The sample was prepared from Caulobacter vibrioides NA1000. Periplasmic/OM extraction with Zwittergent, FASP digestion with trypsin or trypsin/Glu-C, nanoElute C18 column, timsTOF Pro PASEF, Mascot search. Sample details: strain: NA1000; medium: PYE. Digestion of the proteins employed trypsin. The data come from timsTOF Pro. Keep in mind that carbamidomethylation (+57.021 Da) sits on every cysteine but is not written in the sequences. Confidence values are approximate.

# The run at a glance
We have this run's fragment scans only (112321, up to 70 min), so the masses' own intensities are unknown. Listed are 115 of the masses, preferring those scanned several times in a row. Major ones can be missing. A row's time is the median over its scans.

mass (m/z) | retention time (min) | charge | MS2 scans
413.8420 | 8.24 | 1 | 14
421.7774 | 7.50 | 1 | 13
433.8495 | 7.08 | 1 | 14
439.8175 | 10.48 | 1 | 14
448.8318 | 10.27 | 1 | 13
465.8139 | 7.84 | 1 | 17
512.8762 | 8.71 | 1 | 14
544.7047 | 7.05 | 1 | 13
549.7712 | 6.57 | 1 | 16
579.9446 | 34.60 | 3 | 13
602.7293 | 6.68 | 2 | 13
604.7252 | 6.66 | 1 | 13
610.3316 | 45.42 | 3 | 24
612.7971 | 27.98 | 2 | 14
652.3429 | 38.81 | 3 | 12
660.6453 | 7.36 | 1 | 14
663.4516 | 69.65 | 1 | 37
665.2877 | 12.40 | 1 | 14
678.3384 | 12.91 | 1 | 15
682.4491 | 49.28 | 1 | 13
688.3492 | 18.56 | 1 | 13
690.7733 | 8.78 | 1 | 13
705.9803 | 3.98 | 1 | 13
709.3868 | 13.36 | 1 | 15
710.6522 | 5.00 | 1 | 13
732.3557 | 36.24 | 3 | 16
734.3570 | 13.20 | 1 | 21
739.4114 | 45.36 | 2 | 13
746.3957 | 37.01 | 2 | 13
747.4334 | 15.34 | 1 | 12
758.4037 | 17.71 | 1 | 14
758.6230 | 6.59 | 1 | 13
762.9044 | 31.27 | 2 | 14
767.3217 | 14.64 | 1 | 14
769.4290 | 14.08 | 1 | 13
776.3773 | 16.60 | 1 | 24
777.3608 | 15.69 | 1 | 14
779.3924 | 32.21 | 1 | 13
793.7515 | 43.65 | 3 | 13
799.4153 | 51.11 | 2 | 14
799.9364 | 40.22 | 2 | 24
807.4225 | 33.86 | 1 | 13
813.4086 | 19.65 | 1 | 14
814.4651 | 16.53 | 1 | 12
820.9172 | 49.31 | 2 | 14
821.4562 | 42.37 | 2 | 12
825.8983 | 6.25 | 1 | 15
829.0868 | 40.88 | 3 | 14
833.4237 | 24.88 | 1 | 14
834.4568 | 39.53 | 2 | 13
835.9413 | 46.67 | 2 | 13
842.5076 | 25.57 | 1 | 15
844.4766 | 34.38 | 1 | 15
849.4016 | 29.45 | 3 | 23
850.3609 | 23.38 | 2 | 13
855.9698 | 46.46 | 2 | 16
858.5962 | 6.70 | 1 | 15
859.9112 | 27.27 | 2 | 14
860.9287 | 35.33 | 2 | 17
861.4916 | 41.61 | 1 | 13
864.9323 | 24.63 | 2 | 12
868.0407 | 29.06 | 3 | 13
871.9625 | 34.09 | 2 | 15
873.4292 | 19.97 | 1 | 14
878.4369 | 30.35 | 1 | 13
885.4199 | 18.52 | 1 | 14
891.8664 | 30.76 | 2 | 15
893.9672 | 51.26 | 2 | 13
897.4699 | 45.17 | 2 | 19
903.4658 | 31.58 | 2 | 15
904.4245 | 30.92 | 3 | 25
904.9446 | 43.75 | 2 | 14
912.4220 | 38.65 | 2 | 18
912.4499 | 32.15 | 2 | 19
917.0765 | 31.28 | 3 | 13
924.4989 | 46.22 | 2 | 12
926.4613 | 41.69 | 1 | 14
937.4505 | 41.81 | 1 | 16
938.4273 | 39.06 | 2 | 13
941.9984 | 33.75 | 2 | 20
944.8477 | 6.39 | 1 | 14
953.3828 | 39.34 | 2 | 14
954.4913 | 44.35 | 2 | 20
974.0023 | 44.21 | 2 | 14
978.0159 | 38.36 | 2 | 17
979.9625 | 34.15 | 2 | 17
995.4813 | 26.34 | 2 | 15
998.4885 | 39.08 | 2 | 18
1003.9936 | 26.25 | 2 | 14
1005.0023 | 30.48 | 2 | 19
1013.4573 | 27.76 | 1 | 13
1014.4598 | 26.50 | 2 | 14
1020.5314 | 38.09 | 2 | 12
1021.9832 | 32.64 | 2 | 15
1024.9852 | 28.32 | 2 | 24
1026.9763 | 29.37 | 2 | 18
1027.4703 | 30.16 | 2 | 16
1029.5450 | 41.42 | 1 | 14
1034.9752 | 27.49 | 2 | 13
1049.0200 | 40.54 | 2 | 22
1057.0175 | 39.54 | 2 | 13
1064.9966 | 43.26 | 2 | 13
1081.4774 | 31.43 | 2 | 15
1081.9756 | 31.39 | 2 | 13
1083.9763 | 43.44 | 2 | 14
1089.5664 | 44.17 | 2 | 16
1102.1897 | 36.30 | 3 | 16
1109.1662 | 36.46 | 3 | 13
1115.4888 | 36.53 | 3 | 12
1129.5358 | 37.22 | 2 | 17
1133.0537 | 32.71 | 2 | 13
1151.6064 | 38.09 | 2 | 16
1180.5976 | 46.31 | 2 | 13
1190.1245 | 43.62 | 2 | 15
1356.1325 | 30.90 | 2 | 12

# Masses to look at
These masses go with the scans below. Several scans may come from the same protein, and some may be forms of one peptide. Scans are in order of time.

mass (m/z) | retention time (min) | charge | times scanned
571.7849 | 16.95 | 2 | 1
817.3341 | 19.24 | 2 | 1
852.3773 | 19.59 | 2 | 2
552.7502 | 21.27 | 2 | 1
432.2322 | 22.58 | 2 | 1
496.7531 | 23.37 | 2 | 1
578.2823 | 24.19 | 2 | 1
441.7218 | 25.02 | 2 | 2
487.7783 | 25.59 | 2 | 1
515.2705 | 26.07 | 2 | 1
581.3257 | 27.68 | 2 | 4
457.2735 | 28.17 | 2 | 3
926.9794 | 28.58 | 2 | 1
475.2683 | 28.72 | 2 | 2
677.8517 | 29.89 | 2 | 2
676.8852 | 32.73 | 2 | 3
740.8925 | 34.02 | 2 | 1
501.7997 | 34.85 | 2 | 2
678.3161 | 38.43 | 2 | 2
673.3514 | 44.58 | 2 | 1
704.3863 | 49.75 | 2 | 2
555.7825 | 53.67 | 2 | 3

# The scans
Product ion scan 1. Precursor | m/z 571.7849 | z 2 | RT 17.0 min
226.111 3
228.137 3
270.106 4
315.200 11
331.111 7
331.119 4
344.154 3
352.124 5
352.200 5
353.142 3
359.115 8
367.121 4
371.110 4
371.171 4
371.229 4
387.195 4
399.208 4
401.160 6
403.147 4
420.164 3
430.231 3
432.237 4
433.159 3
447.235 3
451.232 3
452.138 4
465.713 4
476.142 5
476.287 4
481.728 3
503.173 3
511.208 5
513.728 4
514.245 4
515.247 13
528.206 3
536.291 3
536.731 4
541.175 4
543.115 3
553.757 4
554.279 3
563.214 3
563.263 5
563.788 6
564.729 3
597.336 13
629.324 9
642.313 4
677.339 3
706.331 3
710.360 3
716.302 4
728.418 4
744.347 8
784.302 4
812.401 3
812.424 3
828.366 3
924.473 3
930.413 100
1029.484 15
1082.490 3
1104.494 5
Peaks accounted for:
y3: 315.20
y4: 430.23
y6: 629.32
y7: 744.35
y9: 930.41
y9++: 465.71
y10: 1029.48
y10++: 515.25
b5: 514.25
b6: 642.31
b8: 828.37
Candidate: IVGEDQADPAK
Confidence in the match: 99%

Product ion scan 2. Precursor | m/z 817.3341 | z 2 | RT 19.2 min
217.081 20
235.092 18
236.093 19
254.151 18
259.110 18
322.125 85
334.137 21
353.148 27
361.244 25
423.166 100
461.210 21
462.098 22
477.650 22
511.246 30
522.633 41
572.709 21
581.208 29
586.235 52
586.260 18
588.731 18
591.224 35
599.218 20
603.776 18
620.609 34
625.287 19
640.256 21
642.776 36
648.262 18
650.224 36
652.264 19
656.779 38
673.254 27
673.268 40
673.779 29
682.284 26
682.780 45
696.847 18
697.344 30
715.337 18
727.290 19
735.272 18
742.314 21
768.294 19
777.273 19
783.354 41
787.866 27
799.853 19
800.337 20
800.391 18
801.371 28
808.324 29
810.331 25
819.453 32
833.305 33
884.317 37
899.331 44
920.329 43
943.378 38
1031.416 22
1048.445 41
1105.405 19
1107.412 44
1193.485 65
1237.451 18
Peaks accounted for:
y2: 235.09
y3: 322.13
y4: 423.17
y5: 586.24
y6: 673.27
y7: 833.31
y8: 920.33
y10: 1105.41
b9: 801.37
b11: 1048.45
y2-H2O: 217.08
b3-H2O: 254.15
b6-H2O: 511.25
b9-H2O: 783.35
b10-H2O: 943.38
b11-NH3: 1031.42
b12-H2O: 1193.49
prec-H2O++: 808.32
Candidate: ISAAADGQSCSYTSSE
Confidence in the match: 99%

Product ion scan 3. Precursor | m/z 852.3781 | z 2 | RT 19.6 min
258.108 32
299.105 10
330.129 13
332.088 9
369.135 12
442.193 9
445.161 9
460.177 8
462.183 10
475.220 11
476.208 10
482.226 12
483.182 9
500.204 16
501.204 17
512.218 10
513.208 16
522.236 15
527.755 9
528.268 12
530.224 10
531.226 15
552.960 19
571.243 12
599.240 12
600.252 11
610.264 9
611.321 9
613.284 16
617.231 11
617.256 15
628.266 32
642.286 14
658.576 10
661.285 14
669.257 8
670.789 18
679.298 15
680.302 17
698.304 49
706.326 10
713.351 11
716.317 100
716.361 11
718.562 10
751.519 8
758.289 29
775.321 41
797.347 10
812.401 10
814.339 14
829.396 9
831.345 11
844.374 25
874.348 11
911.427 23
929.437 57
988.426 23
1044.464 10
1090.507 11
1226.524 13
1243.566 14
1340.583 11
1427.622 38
Peaks accounted for:
y4: 462.18
y6: 661.29
y7: 775.32
y9: 988.43
b6: 530.22
b7: 617.26
b8: 716.32
b10: 929.44
y2-H2O: 258.11
y3-NH3: 330.13
y4-NH3: 445.16
y7-NH3: 758.29
b6-H2O: 512.22
b7-H2O: 599.24
b8-H2O: 698.30
b10-H2O: 911.43
b14-NH3: 1340.58
Candidate: TDGGQASVNVNAQDAQE
Confidence in the match: 90%

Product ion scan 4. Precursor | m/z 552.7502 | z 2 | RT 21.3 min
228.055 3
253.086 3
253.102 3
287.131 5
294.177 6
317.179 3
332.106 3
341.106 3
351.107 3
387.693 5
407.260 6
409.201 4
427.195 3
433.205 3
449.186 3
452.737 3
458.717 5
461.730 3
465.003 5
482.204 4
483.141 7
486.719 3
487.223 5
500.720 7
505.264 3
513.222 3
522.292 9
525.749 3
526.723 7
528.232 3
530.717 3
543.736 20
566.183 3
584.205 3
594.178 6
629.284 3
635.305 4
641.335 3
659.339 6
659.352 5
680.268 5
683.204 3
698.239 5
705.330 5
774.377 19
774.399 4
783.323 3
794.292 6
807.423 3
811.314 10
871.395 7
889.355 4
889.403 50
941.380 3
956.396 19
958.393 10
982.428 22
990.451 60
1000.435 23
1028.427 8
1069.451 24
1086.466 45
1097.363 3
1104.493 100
Peaks accounted for:
y2: 294.18
y3: 407.26
y4: 522.29
y5: 659.35
y6: 774.38
y6++: 387.69
y7: 889.40
y8: 990.45
b6: 698.24
b7: 811.31
b8: 958.39
y4-NH3: 505.26
y5-H2O: 641.34
y7-H2O: 871.40
y8-H2O++: 486.72
y8-NH3++: 487.22
b5-NH3: 566.18
b6-NH3++: 341.11
b7-NH3: 794.29
a7: 783.32
prec: 1104.49
internal TDD: 332.11
Candidate: NTDDHDLFK
Confidence in the match: 99%

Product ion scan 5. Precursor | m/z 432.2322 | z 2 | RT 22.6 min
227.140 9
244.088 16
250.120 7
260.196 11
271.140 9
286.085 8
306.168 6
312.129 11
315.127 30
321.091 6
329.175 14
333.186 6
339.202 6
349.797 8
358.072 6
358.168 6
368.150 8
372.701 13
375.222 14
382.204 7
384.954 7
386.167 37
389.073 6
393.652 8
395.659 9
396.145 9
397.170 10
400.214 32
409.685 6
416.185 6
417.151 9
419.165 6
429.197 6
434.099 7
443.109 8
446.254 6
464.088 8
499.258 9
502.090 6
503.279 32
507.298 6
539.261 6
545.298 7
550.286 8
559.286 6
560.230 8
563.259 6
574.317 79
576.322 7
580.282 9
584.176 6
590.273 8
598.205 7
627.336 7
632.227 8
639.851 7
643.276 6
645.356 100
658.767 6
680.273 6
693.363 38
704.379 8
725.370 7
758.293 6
Peaks accounted for:
y2: 260.20
y3: 375.22
y4: 446.25
y5: 503.28
y6: 574.32
y7: 645.36
internal AAGA: 271.14
internal AGAD: 315.13
Candidate: AFAAGADIK
Confidence in the match: 99%

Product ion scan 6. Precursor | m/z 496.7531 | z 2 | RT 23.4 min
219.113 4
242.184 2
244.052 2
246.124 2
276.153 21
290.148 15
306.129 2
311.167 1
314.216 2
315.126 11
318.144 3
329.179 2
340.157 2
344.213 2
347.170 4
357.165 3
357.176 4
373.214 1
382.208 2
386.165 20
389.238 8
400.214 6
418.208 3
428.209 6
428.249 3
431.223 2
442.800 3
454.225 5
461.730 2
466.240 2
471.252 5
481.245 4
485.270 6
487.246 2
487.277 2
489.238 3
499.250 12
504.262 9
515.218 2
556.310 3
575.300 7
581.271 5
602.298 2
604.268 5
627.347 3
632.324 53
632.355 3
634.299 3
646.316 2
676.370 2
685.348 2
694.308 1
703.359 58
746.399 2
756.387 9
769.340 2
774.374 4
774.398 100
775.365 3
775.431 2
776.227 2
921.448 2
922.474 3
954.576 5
Against scan 5, this peptide measures about 129.04 Da heavier. Moved by the same mass: scan 5's y2 to 389.24 (y3 here), y3 to 504.26 (y4 here), y4 to 575.30 (y5 here), y5 to 632.32 (y6 here), y6 to 703.36 (y7 here).
Peaks accounted for:
y2: 276.15
y3: 389.24
y4: 504.26
y5: 575.30
y6: 632.32
y7: 703.36
y8: 774.40
y9: 921.45
b2: 219.11
b3: 290.15
b5: 418.21
b6: 489.24
b7: 604.27
y4-NH3: 487.25
y7-H2O: 685.35
y8-H2O: 756.39
internal IK: 242.18
internal AGAD: 315.13
internal FAAG: 347.17
internal GADI: 357.18
internal ADIK: 428.25
Candidate: AFAAGADIKE
Confidence in the match: 99%

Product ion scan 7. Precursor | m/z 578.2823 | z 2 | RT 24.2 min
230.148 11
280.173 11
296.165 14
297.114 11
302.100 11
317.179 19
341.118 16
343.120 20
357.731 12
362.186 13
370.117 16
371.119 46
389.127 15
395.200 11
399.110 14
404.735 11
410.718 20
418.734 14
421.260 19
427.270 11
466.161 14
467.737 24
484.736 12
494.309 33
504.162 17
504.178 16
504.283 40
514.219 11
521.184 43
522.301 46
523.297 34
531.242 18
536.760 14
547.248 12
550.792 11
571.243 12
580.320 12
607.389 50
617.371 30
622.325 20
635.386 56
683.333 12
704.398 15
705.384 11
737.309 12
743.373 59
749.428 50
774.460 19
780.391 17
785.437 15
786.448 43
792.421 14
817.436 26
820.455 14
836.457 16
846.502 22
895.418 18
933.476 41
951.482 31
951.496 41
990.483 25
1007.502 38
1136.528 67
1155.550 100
Peaks accounted for:
y5: 521.18
b4: 421.26
b5: 522.30
b6: 635.39
b7: 749.43
b8: 836.46
b8++: 418.73
b9: 951.50
y3-H2O: 302.10
y4-H2O: 389.13
y5-NH3: 504.16
b6-H2O: 617.37
b9-H2O: 933.48
b9-NH3++: 467.74
a3: 280.17
a5: 494.31
a6: 607.39
Candidate: IGHLTINSDGE
Confidence in the match: 99%

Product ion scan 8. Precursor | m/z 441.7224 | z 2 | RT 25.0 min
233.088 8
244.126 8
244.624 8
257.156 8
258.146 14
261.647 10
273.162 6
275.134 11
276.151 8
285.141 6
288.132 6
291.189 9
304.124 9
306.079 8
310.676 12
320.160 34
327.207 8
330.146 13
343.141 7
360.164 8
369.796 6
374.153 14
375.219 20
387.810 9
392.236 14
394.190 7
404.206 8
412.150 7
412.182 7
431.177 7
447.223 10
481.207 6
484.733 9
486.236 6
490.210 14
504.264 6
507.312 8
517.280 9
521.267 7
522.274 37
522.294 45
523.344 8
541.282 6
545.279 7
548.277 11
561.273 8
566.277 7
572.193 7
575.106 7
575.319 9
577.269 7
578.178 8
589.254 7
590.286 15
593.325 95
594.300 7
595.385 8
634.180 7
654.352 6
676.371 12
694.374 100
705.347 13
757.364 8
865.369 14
Peaks accounted for:
y2: 276.15
y3: 375.22
y4: 522.29
y4++: 261.65
y5: 593.33
y6: 694.37
y2-H2O: 258.15
y5-H2O: 575.32
y6-H2O: 676.37
y7-H2O++: 404.21
b4-H2O: 343.14
b5-H2O: 490.21
internal TAF: 320.16
internal AFVE: 447.22
Candidate: GMTAFVEK
Confidence in the match: 99%

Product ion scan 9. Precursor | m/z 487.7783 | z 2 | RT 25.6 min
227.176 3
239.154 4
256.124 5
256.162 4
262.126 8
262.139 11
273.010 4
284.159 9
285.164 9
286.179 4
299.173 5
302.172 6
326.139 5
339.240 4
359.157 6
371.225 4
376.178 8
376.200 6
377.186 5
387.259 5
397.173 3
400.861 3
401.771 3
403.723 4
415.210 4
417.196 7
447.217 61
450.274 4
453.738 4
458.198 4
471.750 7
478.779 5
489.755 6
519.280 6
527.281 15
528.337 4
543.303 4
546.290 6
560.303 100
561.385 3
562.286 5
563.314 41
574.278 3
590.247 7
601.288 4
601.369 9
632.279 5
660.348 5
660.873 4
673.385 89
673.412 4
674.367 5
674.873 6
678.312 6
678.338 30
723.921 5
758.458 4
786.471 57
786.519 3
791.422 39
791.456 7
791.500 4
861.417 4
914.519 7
Peaks accounted for:
y2: 262.14
y3: 376.18
y4: 447.22
y5: 560.30
y6: 673.39
y7: 786.47
b3: 302.17
b5: 528.34
y3-NH3: 359.16
b3-H2O: 284.16
prec-H2O++: 478.78
internal LI: 227.18
Candidate: STLILANDK
Confidence in the match: 99%

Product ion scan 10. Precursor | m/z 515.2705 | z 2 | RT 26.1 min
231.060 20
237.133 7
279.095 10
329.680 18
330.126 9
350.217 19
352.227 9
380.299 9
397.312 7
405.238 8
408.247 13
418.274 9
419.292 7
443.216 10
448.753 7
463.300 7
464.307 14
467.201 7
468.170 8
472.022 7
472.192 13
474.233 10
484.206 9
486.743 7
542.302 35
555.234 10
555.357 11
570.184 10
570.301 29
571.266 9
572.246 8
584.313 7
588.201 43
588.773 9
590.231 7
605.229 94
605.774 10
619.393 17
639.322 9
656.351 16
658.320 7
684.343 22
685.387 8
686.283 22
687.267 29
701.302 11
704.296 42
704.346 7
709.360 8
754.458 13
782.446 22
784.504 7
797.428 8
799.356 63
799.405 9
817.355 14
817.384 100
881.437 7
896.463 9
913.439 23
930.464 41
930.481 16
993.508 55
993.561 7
Peaks accounted for:
y4: 468.17
y5: 605.23
y6: 704.30
y7: 817.38
y8: 930.46
b6: 619.39
b7: 782.45
b8++: 448.75
y2-NH3: 231.06
y5-NH3: 588.20
y6-H2O: 686.28
y6-NH3: 687.27
y8-NH3: 913.44
a7: 754.46
internal VH: 237.13
internal IVH: 350.22
internal LIVH: 463.30
internal HGYN: 472.19
Candidate: VLIVHGYND
Confidence in the match: 99%

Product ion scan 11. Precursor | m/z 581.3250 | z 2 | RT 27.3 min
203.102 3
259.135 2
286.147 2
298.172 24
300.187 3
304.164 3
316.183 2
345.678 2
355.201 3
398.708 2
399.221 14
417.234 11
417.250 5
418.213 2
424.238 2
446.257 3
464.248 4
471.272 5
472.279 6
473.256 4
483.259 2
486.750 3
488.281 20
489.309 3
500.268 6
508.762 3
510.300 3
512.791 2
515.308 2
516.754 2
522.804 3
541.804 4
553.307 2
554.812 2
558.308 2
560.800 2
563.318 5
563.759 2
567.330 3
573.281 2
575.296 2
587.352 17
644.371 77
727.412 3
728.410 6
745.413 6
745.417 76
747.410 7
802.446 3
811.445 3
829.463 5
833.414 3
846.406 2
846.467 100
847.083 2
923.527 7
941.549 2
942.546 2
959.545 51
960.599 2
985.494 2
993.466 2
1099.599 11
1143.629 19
Peaks accounted for:
y2: 304.16
y3: 417.25
y4: 488.28
y5: 587.35
y6: 644.37
y7: 745.42
y8: 846.47
y9: 959.55
b2: 203.10
b3: 316.18
b4: 417.23
b6: 575.30
b8: 745.41
y2-H2O: 286.15
y9-H2O: 941.55
y9-H2O++: 471.27
b3-H2O: 298.17
b4-H2O: 399.22
b5-H2O: 500.27
b8-H2O: 727.41
y9-H2O 13C: 942.55
Candidate: TTLTTGVALER
Confidence in the match: 99%

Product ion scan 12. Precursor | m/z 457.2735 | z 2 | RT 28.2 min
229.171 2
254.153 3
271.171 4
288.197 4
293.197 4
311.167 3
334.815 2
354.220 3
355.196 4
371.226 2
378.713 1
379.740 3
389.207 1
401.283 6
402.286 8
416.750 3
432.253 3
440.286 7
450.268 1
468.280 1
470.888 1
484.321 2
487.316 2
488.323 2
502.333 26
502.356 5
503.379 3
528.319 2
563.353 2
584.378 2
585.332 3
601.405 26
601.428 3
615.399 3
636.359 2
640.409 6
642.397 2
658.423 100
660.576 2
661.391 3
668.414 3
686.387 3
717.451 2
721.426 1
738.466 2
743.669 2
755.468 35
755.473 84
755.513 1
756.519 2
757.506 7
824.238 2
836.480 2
Peaks accounted for:
y3: 401.28
y4: 502.33
y5: 601.41
y6: 658.42
y7: 755.47
y4-H2O: 484.32
y5-NH3: 584.38
y6-H2O: 640.41
b8-H2O: 721.43
internal PGVT: 355.20
internal GVTL: 371.23
internal PGVTL: 468.28
Candidate: SAPGVTLIR
Confidence in the match: 99%

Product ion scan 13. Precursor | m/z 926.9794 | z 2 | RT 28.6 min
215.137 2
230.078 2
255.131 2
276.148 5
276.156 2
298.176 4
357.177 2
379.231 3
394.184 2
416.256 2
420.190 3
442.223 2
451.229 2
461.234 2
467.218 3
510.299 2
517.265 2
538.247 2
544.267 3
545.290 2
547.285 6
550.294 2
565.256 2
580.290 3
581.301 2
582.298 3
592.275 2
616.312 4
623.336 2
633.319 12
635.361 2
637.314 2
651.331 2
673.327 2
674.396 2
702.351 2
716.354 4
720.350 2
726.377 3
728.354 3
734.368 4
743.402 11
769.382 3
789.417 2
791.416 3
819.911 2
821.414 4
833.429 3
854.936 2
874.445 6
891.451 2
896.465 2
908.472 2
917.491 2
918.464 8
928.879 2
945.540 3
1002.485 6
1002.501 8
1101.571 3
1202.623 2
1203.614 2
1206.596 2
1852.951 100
Peaks accounted for:
y2: 276.16
y4: 547.29
y6: 743.40
y7: 874.45
y9: 1002.50
y10: 1101.57
y11: 1202.62
y14++: 769.38
y15++: 819.91
b2: 215.14
b5: 580.29
b6: 651.33
b9: 908.47
b15++: 789.42
y6-NH3: 726.38
b3-H2O: 298.18
b4-H2O: 461.23
b6-H2O: 633.32
b7-H2O: 734.37
b8-H2O: 833.43
a6: 623.34
prec-NH3++: 918.46
prec: 1852.95
Candidate: TLTYTATVGAMPVRDEK
Confidence in the match: 99%

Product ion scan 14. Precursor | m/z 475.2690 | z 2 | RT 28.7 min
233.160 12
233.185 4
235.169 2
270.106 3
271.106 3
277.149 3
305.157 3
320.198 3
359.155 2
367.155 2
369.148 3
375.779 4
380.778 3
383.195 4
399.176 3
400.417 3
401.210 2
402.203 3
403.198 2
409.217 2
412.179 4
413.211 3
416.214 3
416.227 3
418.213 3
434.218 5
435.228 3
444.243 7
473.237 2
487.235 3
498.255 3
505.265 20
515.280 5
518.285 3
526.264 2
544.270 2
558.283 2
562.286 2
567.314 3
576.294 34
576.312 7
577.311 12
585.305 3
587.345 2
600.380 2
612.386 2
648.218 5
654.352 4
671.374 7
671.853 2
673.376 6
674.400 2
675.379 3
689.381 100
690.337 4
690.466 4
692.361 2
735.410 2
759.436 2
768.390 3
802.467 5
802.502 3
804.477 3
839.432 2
Peaks accounted for:
y4: 434.22
y5: 505.27
y6: 576.29
y7: 689.38
y8: 802.47
y4-H2O: 416.21
y6-H2O: 558.28
y7-H2O: 671.37
a2: 233.16
internal AADT: 359.16
Candidate: FILAADTAK
Confidence in the match: 99%

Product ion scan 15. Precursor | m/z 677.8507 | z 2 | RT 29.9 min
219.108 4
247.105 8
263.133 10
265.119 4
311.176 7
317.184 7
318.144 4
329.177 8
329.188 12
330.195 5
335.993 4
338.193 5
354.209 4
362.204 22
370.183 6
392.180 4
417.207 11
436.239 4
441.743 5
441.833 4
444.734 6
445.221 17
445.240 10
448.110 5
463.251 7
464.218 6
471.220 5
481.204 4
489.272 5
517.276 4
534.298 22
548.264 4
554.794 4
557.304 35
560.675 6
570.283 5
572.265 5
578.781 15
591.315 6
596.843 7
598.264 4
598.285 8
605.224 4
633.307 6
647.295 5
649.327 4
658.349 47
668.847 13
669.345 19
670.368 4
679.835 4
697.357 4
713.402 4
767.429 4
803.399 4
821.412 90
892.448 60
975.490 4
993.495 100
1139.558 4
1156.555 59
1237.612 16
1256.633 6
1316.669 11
Peaks accounted for:
y3: 329.19
y5: 557.30
y6: 658.35
y7: 821.41
y8: 892.45
y9: 993.50
y10: 1156.56
y10++: 578.78
b3: 362.20
b4: 463.25
b5: 534.30
b6: 697.36
y7-H2O: 803.40
y9-H2O: 975.49
y11-H2O: 1237.61
b4-H2O: 445.24
prec-H2O++: 668.85
prec-NH3++: 669.35
internal YT-H2O: 247.11
internal YT: 265.12
Candidate: VVYTAYTLDGPR
Confidence in the match: 99%

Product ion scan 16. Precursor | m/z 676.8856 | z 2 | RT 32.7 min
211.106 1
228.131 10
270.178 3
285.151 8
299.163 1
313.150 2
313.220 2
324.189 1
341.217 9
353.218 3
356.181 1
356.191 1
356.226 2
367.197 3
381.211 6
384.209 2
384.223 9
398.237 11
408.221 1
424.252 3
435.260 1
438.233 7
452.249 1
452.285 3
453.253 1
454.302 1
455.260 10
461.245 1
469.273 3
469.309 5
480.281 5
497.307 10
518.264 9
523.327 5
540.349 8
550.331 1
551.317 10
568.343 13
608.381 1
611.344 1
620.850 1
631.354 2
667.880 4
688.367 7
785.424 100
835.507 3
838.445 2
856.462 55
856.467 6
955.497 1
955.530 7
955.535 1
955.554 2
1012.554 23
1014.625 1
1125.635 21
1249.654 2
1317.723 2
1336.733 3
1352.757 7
Peaks accounted for:
y4: 461.25
y5: 518.26
y6: 631.35
y7: 688.37
y8: 785.42
y9: 856.46
y10: 955.53
y11: 1012.55
y12: 1125.64
b2: 228.13
b3: 341.22
b4: 398.24
b5: 497.31
b6: 568.34
b9: 835.51
y8-H2O++: 384.21
y9-H2O: 838.45
y13-H2O++: 611.34
b2-NH3: 211.11
b3-NH3: 324.19
b4-NH3: 381.21
b5-NH3: 480.28
b6-H2O: 550.33
b6-NH3: 551.32
a3: 313.22
a5: 469.31
a6: 540.35
prec-H2O++: 667.88
prec: 1352.76
internal LGV: 270.18
internal NLGV: 384.22
Candidate: INLGVAPGIGGTQR
Confidence in the match: 98%

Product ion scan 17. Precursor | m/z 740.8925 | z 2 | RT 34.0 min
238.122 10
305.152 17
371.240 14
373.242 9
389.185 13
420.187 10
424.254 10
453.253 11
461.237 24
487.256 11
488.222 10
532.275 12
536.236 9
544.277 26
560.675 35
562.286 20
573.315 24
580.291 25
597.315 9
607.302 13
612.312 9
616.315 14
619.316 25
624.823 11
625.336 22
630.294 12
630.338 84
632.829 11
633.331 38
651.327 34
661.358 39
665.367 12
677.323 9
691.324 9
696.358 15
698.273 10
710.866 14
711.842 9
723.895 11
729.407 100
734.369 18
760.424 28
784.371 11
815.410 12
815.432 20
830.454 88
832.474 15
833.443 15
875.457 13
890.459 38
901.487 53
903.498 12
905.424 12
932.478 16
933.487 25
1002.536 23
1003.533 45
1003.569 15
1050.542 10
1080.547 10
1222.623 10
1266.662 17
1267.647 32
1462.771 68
Compared with scan 13, this peptide measures about 372.17 Da lighter. Shared peaks include that scan's b5 and b6. Moved by the same mass: that scan's y9 to 630.34 (y6 here), y10 to 729.41 (y7 here), y11 to 830.45 (y8 here).
Peaks accounted for:
y3: 371.24
y5: 573.32
y6: 630.34
y7: 729.41
y8: 830.45
y9: 901.49
y10: 1002.54
y12: 1266.66
b5: 580.29
b6: 651.33
y12-H2O++: 624.82
b4-H2O: 461.24
b5-H2O: 562.29
b6-H2O: 633.33
b7-H2O: 734.37
b8-H2O: 833.44
b9-H2O: 890.46
Candidate: TLTYTATVGAMPVR
Confidence in the match: 99%

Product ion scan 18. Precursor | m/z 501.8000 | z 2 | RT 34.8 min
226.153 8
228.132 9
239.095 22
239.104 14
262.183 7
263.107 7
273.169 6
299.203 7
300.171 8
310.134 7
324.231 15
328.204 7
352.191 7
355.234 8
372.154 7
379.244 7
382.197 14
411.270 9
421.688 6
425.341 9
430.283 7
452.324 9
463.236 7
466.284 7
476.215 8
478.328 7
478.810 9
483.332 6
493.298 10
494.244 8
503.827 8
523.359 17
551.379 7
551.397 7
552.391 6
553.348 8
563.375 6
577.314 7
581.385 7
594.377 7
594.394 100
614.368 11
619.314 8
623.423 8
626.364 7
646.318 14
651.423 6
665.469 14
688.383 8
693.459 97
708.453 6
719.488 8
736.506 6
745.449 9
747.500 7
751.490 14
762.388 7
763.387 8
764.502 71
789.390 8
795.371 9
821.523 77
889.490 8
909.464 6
Peaks accounted for:
y2: 239.10
y3: 310.13
b2: 226.15
b4: 452.32
b5: 523.36
b5++: 262.18
b6: 594.39
b7: 693.46
b8: 764.50
b9: 821.52
b9++: 411.27
a7: 665.47
a8: 736.51
prec-NH3++: 493.30
internal VAG: 228.13
internal IAAV: 355.23
Candidate: KPIIAAVAGY
Confidence in the match: 99%

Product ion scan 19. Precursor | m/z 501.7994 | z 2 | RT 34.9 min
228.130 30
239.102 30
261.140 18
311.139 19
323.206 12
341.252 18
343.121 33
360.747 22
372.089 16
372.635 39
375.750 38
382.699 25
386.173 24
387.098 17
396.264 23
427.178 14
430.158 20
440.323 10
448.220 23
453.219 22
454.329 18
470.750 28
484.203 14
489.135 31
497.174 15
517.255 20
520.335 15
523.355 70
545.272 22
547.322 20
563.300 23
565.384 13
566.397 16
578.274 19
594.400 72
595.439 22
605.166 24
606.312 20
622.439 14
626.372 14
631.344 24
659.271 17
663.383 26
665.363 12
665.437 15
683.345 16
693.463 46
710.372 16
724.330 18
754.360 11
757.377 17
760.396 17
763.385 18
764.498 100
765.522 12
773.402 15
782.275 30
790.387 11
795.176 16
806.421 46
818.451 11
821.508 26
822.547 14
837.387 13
Same precursor as scan 18 and at about the same time. The peaks in common include that scan's b5, b6, b7, b8 and y2.
Peaks accounted for:
y2: 239.10
b5: 523.36
b6: 594.40
b7: 693.46
b8: 764.50
a6: 566.40
Candidate: KPIIAAVAGY
Confidence in the match: 50%

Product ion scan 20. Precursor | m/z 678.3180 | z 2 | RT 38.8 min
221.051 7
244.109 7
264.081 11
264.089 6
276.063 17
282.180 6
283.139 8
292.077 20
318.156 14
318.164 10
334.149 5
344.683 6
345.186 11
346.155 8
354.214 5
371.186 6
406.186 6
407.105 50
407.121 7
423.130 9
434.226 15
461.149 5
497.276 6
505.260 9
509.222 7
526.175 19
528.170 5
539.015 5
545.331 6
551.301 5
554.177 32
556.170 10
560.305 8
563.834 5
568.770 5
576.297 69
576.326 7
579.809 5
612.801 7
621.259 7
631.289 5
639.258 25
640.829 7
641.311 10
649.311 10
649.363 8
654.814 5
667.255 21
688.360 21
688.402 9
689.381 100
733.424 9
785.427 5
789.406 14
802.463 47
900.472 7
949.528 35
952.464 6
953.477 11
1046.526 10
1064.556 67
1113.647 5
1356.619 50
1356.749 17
Against scan 14, this peptide measures about 406.10 Da heavier. The peaks in common include scan 14's y4, y5, y6, y7 and y8.
Peaks accounted for:
y4: 434.23
y5: 505.26
y6: 576.30
y7: 689.38
y8: 802.46
y9: 949.53
y10: 1064.56
y11++: 612.80
b2: 292.08
b3: 407.11
b4: 554.18
b5: 667.26
y8-NH3: 785.43
a2: 264.08
a4: 526.18
a5: 639.26
internal CD: 276.06
internal CDF: 423.13
Candidate: MCDFILAADTAK
Confidence in the match: 99%

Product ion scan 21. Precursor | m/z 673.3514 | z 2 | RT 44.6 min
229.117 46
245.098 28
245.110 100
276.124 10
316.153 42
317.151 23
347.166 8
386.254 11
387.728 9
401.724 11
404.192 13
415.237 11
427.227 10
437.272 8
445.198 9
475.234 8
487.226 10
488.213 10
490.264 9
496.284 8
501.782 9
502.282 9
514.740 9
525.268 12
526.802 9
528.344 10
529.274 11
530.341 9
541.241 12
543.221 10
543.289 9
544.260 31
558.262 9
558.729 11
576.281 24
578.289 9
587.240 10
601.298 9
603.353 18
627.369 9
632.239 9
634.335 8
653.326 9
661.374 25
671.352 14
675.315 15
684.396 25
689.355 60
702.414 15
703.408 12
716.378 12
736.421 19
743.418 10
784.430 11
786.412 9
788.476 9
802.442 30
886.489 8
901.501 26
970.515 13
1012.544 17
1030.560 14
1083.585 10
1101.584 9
Peaks accounted for:
y2: 245.11
y3: 316.15
y4: 445.20
y5: 544.26
b3: 347.17
b4: 475.23
b5: 576.28
b6: 689.36
b7: 802.44
b8: 901.50
b9: 1030.56
b10: 1101.58
b5-H2O: 558.26
b6-H2O: 671.35
b7-H2O: 784.43
b9-H2O: 1012.54
b10-H2O: 1083.59
internal VE: 229.12
internal QFQ: 404.19
internal FQTL: 490.26
Candidate: AQFQTLIVEAPE
Confidence in the match: 99%

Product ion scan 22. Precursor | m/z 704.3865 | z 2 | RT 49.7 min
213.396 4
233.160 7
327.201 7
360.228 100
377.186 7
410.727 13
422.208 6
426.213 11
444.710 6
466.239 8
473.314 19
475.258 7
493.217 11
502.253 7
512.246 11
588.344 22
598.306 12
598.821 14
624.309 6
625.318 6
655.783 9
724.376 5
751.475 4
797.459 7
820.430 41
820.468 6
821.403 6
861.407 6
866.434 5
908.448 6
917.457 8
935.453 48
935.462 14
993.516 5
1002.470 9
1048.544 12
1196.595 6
Peaks accounted for:
y4: 466.24
y6: 624.31
y8: 820.43
y8++: 410.73
y9: 935.46
y10: 1048.54
y11++: 598.31
b3: 360.23
b4: 473.31
b5: 588.34
y9-H2O: 917.46
internal VFID: 475.26
Candidate: LVFIDPVGTGFSR
Confidence in the match: 99%

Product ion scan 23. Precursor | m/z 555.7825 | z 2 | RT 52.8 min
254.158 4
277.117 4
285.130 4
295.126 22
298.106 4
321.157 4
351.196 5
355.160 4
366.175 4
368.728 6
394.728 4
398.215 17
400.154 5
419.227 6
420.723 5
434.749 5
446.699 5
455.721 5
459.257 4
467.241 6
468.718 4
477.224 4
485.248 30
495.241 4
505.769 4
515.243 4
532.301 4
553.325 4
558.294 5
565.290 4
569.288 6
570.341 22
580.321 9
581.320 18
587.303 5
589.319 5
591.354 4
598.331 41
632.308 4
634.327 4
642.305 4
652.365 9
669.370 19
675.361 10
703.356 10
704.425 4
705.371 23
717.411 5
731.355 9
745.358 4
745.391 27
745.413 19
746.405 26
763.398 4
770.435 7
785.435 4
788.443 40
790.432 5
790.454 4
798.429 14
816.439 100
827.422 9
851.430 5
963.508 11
Peaks accounted for:
y2: 295.13
b3: 398.22
b4: 485.25
b5: 598.33
b6: 745.41
b7: 816.44
b8: 963.51
y2-H2O: 277.12
b4-H2O: 467.24
b5-H2O: 580.32
b7-H2O: 798.43
a5: 570.34
a7: 788.44
internal SLFA: 419.23
Candidate: LFHSLFAFE
Confidence in the match: 99%

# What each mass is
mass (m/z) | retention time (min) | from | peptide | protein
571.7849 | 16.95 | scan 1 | IVGEDQADPAK | greB
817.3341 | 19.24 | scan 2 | ISAAADGQSCSYTSSE | Exported protein (A0A0H3C6U0)
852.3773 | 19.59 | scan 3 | TDGGQASVNVNAQDAQE | Exported protein (A0A0H3C6U0)
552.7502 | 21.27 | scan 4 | NTDDHDLFK | Exported protein (A0A0H3C6U0)
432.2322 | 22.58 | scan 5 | AFAAGADIK | enoyl-CoA hydratase (A0A0H3C490)
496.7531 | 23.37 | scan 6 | AFAAGADIKE | enoyl-CoA hydratase (A0A0H3C490)
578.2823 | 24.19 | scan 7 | IGHLTINSDGE | Exported protein (A0A0H3C6U0)
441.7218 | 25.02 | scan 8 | GMTAFVEK | enoyl-CoA hydratase (A0A0H3C490)
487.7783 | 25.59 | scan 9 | STLILANDK | Exported protein (A0A0H3C6U0)
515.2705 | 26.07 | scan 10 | VLIVHGYND | Carboxypeptidase S1 (A0A0H3CDB9)
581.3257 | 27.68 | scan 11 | TTLTTGVALER | enoyl-CoA hydratase (A0A0H3C490)
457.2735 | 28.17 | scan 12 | SAPGVTLIR | enoyl-CoA hydratase (A0A0H3C490)
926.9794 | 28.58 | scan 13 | TLTYTATVGAMPVRDEK | Carboxypeptidase S1 (A0A0H3CDB9)
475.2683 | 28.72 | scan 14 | FILAADTAK | enoyl-CoA hydratase (A0A0H3C490)
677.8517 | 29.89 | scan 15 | VVYTAYTLDGPR | Carboxypeptidase S1 (A0A0H3CDB9)
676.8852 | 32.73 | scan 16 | INLGVAPGIGGTQR | enoyl-CoA hydratase (A0A0H3C490)
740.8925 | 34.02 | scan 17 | TLTYTATVGAMPVR | Carboxypeptidase S1 (A0A0H3CDB9)
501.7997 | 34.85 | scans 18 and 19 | KPIIAAVAGY | enoyl-CoA hydratase (A0A0H3C490)
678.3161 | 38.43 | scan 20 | MCDFILAADTAK | enoyl-CoA hydratase (A0A0H3C490)
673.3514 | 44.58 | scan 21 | AQFQTLIVEAPE | enoyl-CoA hydratase (A0A0H3C490)
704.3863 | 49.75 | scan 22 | LVFIDPVGTGFSR | Carboxypeptidase S1 (A0A0H3CDB9)
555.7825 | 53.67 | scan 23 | LFHSLFAFE | enoyl-CoA hydratase (A0A0H3C490)

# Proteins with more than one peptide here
- Scans 2, 3, 4, 7 and 9: 5 peptides of Exported protein (CCNA_01521, A0A0H3C6U0). These scans cover residues 60-75, 147-157, 171-187, 212-220 and 251-259 of its 271 residues.
- Scans 5, 6, 8, 11, 12, 14, 16, 18, 20, 21 and 23: 11 peptides of enoyl-CoA hydratase (CCNA_00006, A0A0H3C490). These scans cover residues 2-22, 64-73, 100-109, 120-131, 137-150, 222-232, 234-242 and 247-254 of its 262 residues. Scan 19 may belong here too.
- Scans 10, 13, 15, 17 and 22: 5 peptides of Carboxypeptidase S1 (CCNA_03531, A0A0H3CDB9). These scans cover residues 66-82, 89-100, 158-170 and 441-449 of its 504 residues.